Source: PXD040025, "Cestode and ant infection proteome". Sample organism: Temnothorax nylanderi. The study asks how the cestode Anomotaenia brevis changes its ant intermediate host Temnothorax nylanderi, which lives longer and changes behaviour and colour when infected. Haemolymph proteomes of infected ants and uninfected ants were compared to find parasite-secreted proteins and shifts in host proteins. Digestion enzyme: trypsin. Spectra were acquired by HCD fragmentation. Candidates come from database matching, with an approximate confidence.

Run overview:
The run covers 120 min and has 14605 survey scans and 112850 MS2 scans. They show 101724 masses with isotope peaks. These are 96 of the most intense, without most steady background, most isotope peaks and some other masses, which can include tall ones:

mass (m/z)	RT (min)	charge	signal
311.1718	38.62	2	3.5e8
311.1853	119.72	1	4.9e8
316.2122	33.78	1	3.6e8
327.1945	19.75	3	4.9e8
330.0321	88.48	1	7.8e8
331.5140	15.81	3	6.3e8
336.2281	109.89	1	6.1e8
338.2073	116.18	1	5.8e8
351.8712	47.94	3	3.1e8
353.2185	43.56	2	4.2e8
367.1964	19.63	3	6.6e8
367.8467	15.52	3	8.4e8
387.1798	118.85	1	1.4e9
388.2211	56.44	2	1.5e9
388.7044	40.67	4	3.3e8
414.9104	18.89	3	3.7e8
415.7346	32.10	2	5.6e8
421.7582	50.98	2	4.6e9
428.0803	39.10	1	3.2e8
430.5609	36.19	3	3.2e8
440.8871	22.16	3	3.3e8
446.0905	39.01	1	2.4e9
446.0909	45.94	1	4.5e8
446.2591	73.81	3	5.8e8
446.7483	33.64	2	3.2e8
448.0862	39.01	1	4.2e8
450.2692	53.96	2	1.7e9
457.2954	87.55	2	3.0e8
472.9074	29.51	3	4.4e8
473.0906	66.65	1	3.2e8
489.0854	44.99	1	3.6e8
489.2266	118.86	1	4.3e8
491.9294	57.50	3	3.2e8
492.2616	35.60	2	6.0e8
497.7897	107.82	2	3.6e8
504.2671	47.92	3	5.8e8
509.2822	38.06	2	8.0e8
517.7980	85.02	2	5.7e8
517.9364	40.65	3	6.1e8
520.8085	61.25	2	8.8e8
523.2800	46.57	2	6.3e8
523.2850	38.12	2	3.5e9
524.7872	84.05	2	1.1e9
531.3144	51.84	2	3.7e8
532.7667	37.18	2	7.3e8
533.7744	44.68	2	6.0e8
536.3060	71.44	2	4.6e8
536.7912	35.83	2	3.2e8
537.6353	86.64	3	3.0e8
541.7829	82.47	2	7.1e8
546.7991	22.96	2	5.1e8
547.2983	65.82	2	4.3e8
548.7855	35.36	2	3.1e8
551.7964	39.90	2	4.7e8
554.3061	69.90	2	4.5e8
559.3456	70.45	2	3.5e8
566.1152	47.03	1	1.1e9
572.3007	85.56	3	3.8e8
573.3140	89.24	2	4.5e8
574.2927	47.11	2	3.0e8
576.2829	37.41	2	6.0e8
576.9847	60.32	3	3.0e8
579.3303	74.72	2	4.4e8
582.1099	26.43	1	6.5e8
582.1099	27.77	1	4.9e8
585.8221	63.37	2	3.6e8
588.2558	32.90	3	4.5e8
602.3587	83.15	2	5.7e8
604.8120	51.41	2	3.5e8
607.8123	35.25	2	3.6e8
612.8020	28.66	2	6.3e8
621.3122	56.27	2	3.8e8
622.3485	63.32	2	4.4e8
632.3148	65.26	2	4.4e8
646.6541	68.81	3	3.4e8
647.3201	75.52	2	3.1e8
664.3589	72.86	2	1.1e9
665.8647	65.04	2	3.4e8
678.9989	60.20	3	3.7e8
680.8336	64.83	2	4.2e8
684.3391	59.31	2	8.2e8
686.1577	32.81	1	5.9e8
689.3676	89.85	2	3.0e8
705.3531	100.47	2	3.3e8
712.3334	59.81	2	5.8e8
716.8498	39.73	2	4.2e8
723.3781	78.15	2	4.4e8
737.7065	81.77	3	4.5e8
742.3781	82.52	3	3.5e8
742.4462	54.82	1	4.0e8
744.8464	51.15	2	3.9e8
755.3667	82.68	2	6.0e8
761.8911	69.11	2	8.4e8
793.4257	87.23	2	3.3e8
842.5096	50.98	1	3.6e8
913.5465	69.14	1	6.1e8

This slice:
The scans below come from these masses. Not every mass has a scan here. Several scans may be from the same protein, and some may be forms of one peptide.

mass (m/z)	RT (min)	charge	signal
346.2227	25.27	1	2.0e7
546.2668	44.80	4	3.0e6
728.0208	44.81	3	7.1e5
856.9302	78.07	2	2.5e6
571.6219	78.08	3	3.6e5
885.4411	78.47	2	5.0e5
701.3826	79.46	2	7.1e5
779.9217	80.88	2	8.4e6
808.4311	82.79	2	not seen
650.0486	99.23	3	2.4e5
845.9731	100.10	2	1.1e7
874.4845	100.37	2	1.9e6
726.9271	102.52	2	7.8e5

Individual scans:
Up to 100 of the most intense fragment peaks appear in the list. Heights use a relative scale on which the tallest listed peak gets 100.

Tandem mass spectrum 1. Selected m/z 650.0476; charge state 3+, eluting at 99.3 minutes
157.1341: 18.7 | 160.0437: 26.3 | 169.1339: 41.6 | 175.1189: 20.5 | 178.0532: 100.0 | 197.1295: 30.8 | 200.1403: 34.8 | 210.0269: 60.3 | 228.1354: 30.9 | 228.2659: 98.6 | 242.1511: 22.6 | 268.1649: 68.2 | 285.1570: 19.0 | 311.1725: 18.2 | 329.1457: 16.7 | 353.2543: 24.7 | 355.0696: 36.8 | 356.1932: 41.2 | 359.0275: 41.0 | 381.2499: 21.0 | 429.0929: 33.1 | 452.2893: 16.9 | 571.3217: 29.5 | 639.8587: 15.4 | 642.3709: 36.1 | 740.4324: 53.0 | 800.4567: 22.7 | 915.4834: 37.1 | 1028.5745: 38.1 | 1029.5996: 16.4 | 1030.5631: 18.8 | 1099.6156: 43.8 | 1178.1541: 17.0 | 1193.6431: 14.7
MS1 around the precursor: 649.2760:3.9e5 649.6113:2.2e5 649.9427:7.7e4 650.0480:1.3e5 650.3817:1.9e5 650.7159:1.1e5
Matches: {"AGINIPVAIALDTKGPEIR": "99%"}
Peak labels: 268.16 (int. PVA), 740.43 (y14^2+), 1099.62 (y10), 356.19 (b4), 1028.57 (y9), 915.48 (y8), 642.37 (y12^2+), 571.32 (y5), 800.46 (y7), 242.15 (b3), 381.25 (int. IPVA), 175.12 (y1), 285.16 (int. GIN), 452.29 (int. PVAIA)

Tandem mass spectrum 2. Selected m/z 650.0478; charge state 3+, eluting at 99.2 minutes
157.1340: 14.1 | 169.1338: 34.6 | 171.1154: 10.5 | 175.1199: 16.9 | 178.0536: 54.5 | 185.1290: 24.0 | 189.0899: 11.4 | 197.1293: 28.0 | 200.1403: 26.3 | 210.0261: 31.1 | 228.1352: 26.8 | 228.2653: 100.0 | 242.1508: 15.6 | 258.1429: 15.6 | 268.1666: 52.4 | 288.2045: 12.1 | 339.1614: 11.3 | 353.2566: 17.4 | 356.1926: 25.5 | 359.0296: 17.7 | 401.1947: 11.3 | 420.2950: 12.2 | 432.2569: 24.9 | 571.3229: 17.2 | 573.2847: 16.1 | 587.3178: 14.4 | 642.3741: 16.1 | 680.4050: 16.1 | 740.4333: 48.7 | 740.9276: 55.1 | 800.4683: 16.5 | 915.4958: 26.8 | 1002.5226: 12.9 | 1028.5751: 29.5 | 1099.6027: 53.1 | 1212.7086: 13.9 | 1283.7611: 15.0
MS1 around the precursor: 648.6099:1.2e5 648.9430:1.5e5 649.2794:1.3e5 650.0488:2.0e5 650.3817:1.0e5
Same precursor as scan 1 and at about the same time. Shared peaks include that scan's b4, y1, y5, y7, y8, y9, y12^2+ and y14^2+.
Matches: {"AGINIPVAIALDTKGPEIR": "99%"}
Peak labels: 268.17 (int. PVA), 740.43 (y14^2+), 1028.58 (y9), 915.50 (y8), 356.19 (b4), 571.32 (y5), 175.12 (y1), 800.47 (y7), 642.37 (y12^2+), 680.41 (b14-H2O^2+), 242.15 (b3), 1212.71 (y11), 288.20 (y2)

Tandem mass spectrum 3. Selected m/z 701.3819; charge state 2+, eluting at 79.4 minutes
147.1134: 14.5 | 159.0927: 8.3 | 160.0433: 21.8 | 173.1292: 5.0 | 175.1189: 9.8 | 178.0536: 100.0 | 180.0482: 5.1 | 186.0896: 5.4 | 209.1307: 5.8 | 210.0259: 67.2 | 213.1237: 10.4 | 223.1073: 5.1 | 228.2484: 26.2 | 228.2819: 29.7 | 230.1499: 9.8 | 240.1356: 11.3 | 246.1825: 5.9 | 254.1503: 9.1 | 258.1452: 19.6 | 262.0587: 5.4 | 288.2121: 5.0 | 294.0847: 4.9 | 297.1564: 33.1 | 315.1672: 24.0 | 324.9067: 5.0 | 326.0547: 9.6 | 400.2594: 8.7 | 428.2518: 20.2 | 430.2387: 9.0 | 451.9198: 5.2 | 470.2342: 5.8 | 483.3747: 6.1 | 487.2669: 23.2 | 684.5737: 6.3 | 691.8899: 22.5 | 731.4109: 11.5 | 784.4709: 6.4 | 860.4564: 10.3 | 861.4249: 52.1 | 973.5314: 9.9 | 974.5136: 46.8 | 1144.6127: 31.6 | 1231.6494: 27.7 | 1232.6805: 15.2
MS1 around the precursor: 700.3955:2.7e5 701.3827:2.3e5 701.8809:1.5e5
Matches: {"(+57.02)-LSGIIC(+57.02)TIGPASR": "80%"}
Peak labels: 861.42 (y8), 974.51 (y9), 297.16 (b3-H2O), 1144.61 (y11), 1231.65 (y12), 315.17 (b3), 487.27 (y5), 428.25 (b4), 258.15 (b2), 240.14 (b2-H2O), 230.15 (a2), 175.12 (y1), 430.24 (y4), 400.26 (a4), 470.23 (y5-NH3)

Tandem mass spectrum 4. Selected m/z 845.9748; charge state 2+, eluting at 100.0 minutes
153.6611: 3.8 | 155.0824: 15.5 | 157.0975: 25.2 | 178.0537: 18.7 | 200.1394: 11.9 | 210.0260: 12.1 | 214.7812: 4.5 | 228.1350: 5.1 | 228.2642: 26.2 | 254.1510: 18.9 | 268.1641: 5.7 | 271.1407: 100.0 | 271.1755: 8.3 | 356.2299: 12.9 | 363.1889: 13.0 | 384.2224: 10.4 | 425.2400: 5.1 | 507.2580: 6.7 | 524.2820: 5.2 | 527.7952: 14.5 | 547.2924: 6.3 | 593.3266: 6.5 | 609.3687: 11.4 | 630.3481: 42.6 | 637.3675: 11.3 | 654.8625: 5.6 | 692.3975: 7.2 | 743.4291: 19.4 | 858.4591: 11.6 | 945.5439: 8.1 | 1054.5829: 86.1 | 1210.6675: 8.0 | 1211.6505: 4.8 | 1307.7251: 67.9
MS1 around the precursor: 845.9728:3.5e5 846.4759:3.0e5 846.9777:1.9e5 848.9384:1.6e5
Matches: {"GVNLPGVPVDLPAVSEK": "99%"}
Peak labels: 271.14 (b3), 1054.58 (y10), 1307.73 (y13), 630.35 (y6), 157.10 (b2), 743.43 (y7), 254.15 (int. PGV), 155.08 (int. PG), 527.80 (y10^2+), 363.19 (y3), 356.23 (a4), 200.14 (int. NL-CO), 858.46 (y8), 637.37 (b7), 384.22 (b4), 1210.67 (y12), 593.33 (int. PVDLPA), 268.16 (int. LPG), 228.14 (int. NL), 425.24 (int. PVDL)

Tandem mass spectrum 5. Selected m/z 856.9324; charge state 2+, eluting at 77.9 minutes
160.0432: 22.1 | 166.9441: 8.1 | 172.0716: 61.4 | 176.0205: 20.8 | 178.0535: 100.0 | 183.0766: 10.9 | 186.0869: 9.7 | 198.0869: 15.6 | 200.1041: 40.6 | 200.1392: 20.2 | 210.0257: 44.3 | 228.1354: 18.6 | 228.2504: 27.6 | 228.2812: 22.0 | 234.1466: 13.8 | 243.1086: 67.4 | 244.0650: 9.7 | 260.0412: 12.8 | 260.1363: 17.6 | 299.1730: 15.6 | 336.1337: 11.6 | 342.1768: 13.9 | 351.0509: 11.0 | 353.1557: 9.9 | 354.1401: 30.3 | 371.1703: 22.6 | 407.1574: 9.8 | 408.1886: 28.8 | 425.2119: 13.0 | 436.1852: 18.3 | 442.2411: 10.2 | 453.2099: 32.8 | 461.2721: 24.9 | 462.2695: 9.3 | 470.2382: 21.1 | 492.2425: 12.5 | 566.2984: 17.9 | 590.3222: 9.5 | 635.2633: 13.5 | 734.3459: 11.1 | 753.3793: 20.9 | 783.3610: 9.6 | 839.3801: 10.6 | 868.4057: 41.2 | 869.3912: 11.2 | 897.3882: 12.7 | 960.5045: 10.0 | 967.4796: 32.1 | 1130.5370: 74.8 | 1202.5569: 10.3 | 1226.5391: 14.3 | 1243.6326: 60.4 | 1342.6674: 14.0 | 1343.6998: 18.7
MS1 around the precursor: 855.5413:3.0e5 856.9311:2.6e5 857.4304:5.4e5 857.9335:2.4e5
Matches: {"GNAQVIYVDYENISK": "99%"}
Peak labels: 1130.54 (y9), 243.11 (b3), 172.07 (b2), 1243.63 (y10), 868.41 (y7), 200.10 (int. AQ), 453.21 (b5-NH3), 967.48 (y8), 354.14 (b4-NH3), 461.27 (y4), 371.17 (b4), 470.24 (b5), 753.38 (y6), 200.14 (int. QV-CO), 228.14 (int. QV), 566.30 (b6-NH3), 299.17 (int. AQV), 1342.67 (y11), 234.15 (y2), 442.24 (a5), 353.16 (b4-H2O), 407.16 (int. YEN), 186.09 (int. NA), 590.32 (y5)

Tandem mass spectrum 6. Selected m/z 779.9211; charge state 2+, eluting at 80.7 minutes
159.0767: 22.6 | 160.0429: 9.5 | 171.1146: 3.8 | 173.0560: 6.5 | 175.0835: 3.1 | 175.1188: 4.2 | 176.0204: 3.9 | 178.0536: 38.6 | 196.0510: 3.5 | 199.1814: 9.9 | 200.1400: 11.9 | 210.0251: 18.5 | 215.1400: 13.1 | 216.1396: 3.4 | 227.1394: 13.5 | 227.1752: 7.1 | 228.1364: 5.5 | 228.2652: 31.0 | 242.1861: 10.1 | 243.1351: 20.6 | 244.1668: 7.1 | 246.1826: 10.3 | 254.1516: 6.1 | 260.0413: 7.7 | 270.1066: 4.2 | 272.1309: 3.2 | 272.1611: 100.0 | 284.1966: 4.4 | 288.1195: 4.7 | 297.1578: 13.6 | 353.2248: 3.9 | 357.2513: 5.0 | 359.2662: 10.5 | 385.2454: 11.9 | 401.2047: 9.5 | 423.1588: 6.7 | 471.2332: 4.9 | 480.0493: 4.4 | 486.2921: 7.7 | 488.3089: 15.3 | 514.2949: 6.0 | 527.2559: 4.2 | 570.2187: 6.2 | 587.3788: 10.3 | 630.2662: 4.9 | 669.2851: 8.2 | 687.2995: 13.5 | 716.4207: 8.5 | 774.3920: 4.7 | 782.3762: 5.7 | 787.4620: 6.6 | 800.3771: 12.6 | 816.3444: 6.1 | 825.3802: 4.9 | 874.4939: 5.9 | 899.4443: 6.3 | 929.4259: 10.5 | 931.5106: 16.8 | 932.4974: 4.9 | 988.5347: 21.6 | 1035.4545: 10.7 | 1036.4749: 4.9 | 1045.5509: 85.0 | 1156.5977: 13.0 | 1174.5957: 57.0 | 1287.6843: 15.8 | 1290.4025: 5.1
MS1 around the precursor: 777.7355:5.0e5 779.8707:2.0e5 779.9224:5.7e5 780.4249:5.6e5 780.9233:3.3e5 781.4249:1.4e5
Matches: {"TGLLEGGGSAEVELVK": "99%"}
Peak labels: 272.16 (b3), 1045.55 (y11), 1174.60 (y12), 159.08 (b2), 988.53 (y10), 243.14 (int. LE), 931.51 (y9), 1287.68 (y13), 488.31 (y4), 215.14 (int. LE-CO), 1156.60 (y12-H2O), 385.25 (b4), 359.27 (y3), 587.38 (y5), 246.18 (y2), 199.18 (int. LL-CO), 716.42 (y6), 227.18 (int. LL), 244.17 (a3), 787.46 (y7), 254.15 (b3-H2O), 874.49 (y8), 357.25 (a4), 288.12 (int. SAE), 284.20 (int. GLL), 270.11 (int. SAE-H2O), 171.11 (int. GL)

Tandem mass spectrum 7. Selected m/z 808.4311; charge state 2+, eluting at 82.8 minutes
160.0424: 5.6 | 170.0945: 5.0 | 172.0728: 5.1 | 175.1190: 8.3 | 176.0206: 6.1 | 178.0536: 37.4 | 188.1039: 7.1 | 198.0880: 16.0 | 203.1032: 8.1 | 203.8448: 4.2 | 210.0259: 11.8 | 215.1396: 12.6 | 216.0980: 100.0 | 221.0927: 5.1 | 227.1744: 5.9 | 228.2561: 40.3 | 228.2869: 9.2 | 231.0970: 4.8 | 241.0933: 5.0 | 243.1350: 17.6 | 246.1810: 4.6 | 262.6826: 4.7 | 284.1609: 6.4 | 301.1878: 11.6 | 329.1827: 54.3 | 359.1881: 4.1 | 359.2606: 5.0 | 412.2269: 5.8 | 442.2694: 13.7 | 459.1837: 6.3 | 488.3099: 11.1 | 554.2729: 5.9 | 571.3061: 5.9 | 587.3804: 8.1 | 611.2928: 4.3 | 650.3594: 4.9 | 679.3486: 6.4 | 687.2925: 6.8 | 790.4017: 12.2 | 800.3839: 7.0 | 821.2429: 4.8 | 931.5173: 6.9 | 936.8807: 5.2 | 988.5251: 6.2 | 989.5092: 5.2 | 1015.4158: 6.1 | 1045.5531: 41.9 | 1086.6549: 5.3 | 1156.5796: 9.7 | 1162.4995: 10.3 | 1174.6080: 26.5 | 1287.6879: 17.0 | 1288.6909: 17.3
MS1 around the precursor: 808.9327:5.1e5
Against scan 6, this peptide measures about 57.02 Da heavier. Recurring here: scan 6's y3, y4, y5, y9, y10, y11, y12 and y13. Shifted by that mass: scan 6's b2 to 216.10, b3 to 329.18, b4 to 442.27.
Matches: {"(+57.02)-TGLLEGGGSAEVELVK": "75%"}
Peak labels: 216.10 (b2), 329.18 (b3), 1045.55 (y11), 1174.61 (y12), 243.14 (int. LE), 1288.69 (y13 13C), 1287.69 (y13), 198.09 (b2-H2O), 442.27 (b4), 215.14 (int. LE-CO), 301.19 (a3), 488.31 (y4), 1156.58 (y12-H2O), 587.38 (y5), 188.10 (a2), 931.52 (y9), 988.53 (y10), 571.31 (b5), 227.17 (int. LL), 172.07 (int. GGG), 359.26 (y3), 246.18 (y2)

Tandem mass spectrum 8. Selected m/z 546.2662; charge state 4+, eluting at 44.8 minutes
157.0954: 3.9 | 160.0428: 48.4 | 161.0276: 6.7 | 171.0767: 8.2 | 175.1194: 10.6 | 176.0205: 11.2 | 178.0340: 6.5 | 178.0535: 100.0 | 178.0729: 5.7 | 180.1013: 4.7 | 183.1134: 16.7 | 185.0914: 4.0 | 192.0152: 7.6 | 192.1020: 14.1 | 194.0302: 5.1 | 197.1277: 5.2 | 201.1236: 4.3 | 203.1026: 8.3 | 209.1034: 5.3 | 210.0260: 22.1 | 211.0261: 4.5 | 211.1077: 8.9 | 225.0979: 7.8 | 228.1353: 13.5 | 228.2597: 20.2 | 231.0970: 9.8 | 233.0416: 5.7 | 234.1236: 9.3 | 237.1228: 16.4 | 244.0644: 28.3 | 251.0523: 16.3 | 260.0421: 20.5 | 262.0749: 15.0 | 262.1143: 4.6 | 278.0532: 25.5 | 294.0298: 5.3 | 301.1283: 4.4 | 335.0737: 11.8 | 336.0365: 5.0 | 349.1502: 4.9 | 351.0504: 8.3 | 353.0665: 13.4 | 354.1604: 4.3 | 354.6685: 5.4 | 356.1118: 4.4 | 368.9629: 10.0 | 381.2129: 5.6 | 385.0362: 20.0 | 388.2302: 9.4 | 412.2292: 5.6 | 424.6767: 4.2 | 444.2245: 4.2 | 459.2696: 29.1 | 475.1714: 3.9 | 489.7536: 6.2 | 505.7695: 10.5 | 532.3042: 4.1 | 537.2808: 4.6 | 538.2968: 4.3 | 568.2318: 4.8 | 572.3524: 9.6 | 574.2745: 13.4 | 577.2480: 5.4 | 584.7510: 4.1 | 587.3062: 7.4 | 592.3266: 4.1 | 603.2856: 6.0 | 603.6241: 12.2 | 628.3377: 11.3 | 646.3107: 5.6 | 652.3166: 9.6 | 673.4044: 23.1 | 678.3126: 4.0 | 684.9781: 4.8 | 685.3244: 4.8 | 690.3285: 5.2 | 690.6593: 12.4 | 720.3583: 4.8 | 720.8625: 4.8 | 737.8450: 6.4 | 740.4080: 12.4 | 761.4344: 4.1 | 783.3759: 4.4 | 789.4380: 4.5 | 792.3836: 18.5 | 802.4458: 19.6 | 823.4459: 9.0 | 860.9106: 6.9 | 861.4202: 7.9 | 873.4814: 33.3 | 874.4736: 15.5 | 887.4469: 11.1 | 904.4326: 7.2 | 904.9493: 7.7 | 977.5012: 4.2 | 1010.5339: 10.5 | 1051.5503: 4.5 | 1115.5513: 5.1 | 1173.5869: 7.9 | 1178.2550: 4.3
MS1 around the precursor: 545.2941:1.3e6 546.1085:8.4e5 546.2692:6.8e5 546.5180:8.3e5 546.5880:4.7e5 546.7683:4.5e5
Matches: {"LNFSHGSHEYHAETIANVR": "99%"}
Peak labels: 873.48 (y8), 459.27 (y4), 673.40 (y6), 802.45 (y7), 792.38 (y14^2+), 228.14 (b2), 574.27 (y15^3+), 690.66 (y18^3+ 13C), 603.62 (y16^3+ 13C), 175.12 (y1), 505.77 (y9^2+), 1010.53 (y9), 572.35 (y5), 652.32 (y17^3+), 388.23 (y3), 211.11 (b2-NH3), 1173.59 (y10), 861.42 (y15^2+ 13C), 587.31 (y10^2+), 904.43 (y16^2+), 860.91 (y15^2+), 603.29 (y16^3+), 690.33 (y18^3+), 349.15 (int. NFS), 720.86 (y12^2+ 13C), 720.36 (y12^2+), 783.38 (y14-H2O^2+), 444.22 (b4-H2O)

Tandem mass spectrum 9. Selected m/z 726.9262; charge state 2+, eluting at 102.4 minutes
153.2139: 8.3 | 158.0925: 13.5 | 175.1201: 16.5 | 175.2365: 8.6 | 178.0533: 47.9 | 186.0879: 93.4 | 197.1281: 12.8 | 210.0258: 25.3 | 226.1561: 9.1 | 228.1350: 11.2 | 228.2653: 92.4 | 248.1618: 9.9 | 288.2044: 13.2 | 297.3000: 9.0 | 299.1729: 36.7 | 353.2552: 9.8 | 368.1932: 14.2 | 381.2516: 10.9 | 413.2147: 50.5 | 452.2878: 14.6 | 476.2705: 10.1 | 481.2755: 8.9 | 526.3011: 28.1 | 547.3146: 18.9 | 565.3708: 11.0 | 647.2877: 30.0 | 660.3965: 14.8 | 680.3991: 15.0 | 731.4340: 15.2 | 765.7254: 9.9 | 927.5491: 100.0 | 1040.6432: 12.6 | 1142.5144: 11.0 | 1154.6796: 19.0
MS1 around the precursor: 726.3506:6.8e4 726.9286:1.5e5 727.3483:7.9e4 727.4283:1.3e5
Matches: {"(+57.02)-AGINIPVAIALDTK": "75%"}
Peak labels: 927.55 (y9), 186.09 (b2), 413.21 (b4), 299.17 (b3), 526.30 (b5), 1154.68 (y11), 547.31 (y5), 731.43 (y7), 660.40 (y6), 452.29 (int. PVAIA), 158.09 (a2), 197.13 (int. PV), 1040.64 (y10), 228.14 (int. IN), 565.37 (int. PVAIAL), 381.25 (int. IPVA), 476.27 (y4), 248.16 (y2)

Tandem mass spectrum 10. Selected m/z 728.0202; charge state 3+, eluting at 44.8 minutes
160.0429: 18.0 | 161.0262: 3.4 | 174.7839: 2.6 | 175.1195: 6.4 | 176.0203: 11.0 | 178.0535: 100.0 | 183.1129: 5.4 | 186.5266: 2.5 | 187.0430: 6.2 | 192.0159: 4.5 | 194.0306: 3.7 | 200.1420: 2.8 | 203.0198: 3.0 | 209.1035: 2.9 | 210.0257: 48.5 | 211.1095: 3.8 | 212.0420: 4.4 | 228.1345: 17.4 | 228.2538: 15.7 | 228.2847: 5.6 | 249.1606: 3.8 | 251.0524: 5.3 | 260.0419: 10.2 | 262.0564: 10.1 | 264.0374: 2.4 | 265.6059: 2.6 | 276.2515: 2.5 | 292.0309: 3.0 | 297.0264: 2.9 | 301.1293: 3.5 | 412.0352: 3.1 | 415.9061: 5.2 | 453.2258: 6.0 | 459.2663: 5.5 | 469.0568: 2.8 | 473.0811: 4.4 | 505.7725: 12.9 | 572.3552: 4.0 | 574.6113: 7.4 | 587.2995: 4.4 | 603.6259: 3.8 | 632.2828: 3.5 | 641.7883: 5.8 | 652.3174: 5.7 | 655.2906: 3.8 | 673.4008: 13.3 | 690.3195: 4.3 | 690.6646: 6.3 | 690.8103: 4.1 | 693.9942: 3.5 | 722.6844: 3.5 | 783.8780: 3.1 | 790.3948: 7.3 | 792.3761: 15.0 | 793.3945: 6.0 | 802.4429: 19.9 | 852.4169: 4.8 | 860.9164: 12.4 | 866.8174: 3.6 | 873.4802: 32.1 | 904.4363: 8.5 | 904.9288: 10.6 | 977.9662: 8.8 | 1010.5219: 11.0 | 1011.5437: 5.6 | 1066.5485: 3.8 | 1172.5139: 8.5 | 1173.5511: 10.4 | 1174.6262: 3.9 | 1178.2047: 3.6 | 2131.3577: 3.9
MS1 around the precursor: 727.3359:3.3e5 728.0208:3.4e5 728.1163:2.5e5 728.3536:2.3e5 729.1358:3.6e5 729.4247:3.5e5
The same neutral mass as scan 8, in a different charge state and at about the same time. Shared peaks include that scan's y6, y7, y8, y9^2+, y10^2+, y14^2+, y15^2+ and y16^2+.
Matches: {"LNFSHGSHEYHAETIANVR": "99%"}
Peak labels: 873.48 (y8), 802.44 (y7), 228.13 (b2), 792.38 (y14^2+), 673.40 (y6), 505.77 (y9^2+), 860.92 (y15^2+), 977.97 (y17^2+), 904.44 (y16^2+), 1172.51 (b10), 175.12 (y1), 459.27 (y4), 587.30 (y10^2+), 690.81 (b12^2+), 572.36 (y5), 211.11 (b2-NH3), 655.29 (b11^2+), 783.88 (y14-NH3^2+), 200.14 (a2)

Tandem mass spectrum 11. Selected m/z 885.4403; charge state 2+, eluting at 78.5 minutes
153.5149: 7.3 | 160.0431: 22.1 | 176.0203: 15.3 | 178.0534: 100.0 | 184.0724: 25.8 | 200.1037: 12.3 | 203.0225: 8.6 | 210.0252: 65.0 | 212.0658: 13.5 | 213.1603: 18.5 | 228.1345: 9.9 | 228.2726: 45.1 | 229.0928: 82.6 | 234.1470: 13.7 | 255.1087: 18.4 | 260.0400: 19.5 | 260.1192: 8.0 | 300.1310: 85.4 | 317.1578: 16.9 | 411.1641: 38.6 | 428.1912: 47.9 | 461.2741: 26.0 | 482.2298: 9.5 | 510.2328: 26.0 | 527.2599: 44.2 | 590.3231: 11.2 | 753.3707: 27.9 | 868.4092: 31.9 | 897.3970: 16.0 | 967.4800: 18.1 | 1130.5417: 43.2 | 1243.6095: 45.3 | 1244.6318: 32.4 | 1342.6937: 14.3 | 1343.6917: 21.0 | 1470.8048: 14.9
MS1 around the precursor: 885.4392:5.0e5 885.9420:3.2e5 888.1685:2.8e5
Matches: {"(+57.02)-GNAQVIYVDYENISK": "45%"}
Peak labels: 300.13 (b3), 229.09 (b2), 428.19 (b4), 1243.61 (y10), 527.26 (b5), 1130.54 (y9), 411.16 (b4-NH3), 868.41 (y7), 753.37 (y6), 461.27 (y4), 510.23 (b5-NH3), 1343.69 (y11 13C), 213.16 (int. VI), 967.48 (y8), 1342.69 (y11), 234.15 (y2), 212.07 (b2-NH3), 200.10 (int. AQ), 590.32 (y5), 228.13 (int. QV)

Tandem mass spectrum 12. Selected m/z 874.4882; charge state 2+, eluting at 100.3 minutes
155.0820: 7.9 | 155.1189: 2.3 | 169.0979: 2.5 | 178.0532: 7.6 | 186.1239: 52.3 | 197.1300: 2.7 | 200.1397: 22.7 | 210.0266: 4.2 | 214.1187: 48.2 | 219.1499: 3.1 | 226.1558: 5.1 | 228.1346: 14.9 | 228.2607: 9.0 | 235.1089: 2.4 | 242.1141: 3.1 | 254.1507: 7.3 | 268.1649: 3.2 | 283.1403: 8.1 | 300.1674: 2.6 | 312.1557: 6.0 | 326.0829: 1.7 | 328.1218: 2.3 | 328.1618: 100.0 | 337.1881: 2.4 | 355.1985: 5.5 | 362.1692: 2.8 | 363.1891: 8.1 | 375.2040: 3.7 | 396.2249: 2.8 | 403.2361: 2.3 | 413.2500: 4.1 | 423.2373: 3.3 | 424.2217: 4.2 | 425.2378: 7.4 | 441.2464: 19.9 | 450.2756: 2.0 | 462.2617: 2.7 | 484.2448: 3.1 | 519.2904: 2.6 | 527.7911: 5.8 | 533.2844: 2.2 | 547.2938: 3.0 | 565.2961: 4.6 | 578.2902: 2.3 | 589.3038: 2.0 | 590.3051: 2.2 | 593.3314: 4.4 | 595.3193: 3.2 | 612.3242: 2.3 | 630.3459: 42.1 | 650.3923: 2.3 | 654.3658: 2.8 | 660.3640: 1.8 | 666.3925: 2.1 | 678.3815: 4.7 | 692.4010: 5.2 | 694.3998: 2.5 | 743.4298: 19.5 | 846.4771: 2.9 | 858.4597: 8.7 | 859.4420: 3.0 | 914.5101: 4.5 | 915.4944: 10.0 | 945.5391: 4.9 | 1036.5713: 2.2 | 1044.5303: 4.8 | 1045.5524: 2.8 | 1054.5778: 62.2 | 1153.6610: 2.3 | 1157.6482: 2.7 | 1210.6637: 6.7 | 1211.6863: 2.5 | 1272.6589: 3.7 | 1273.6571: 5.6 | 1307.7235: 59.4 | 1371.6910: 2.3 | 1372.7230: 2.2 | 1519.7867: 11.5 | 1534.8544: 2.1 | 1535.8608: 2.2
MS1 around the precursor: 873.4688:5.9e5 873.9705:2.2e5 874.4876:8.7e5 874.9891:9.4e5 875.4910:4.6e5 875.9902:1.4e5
Relative to scan 4, the neutral mass is about 57.03 Da heavier. The peaks in common include that scan's y3, y6, y7, y8, y10, y10^2+, y12 and y13. Moved by the same mass: scan 4's b2 to 214.12, b3 to 328.16, b4 to 441.25, b7 to 694.40.
Matches: {"(+57.02)-GVNLPGVPVDLPAVSEK": "70%"}
Peak labels: 328.16 (b3), 1054.58 (y10), 1307.72 (y13), 186.12 (a2), 214.12 (b2), 630.35 (y6), 200.14 (int. NL-CO), 441.25 (b4), 743.43 (y7), 228.13 (int. NL), 858.46 (y8), 363.19 (y3), 155.08 (int. PG), 425.24 (int. PVDL), 254.15 (int. PGV), 1210.66 (y12), 312.16 (int. PVD), 527.79 (y10^2+), 355.20 (int. PAVS), 565.30 (int. PGVPVD), 593.33 (int. PVDLPA), 424.22 (b4-NH3), 413.25 (a4), 423.24 (b4-H2O), 595.32 (b6), 268.16 (int. LPG), 654.37 (y13^2+), 197.13 (int. VP), 462.26 (y4), 300.17 (a3), 694.40 (b7), 169.10 (int. PA), 578.29 (b6-NH3), 1153.66 (y11), 1036.57 (y10-H2O), 1535.86 (y15 13C), 666.39 (a7), 1534.85 (y15)

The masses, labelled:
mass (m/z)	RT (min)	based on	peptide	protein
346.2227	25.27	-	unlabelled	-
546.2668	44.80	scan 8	LNFSHGSHEYHAETIANVR	Pyruvate kinase (A0A6J1PQE2)
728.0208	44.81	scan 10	LNFSHGSHEYHAETIANVR	Pyruvate kinase (A0A6J1PQE2)
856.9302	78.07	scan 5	GNAQVIYVDYENISK	Pyruvate kinase (A0A6J1PQE2)
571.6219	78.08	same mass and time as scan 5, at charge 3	GNAQVIYVDYENISK	Pyruvate kinase (A0A6J1PQE2)
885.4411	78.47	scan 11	(+57.02)-GNAQVIYVDYENISK (only a guess)	Pyruvate kinase (A0A6J1PQE2), if the peptide is right
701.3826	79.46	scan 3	(+57.02)-LSGIIC(+57.02)TIGPASR (uncertain)	Pyruvate kinase (A0A6J1PQE2), if the peptide is right
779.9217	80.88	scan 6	TGLLEGGGSAEVELVK	Pyruvate kinase (A0A6J1PQE2)
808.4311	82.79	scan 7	(+57.02)-TGLLEGGGSAEVELVK (uncertain)	Pyruvate kinase (A0A6J1PQE2), if the peptide is right
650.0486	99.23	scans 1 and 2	AGINIPVAIALDTKGPEIR	Pyruvate kinase (A0A6J1PQE2)
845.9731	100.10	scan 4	GVNLPGVPVDLPAVSEK	Pyruvate kinase (A0A6J1PQE2)
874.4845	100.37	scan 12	(+57.02)-GVNLPGVPVDLPAVSEK (uncertain)	Pyruvate kinase (A0A6J1PQE2), if the peptide is right
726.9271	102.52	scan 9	(+57.02)-AGINIPVAIALDTK (uncertain)	Pyruvate kinase (A0A6J1PQE2), if the peptide is right

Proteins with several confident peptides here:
- Scans 1, 2, 4, 5, 6, 8 and 10: 5 peptides of Pyruvate kinase (LOC112454404, A0A6J1PQE2, Temnothorax curvispinosus). These scans cover residues 72-90, 100-134, 150-164 and 206-222 of its 529 residues. Scans 3, 7, 9, 11 and 12 may belong here too.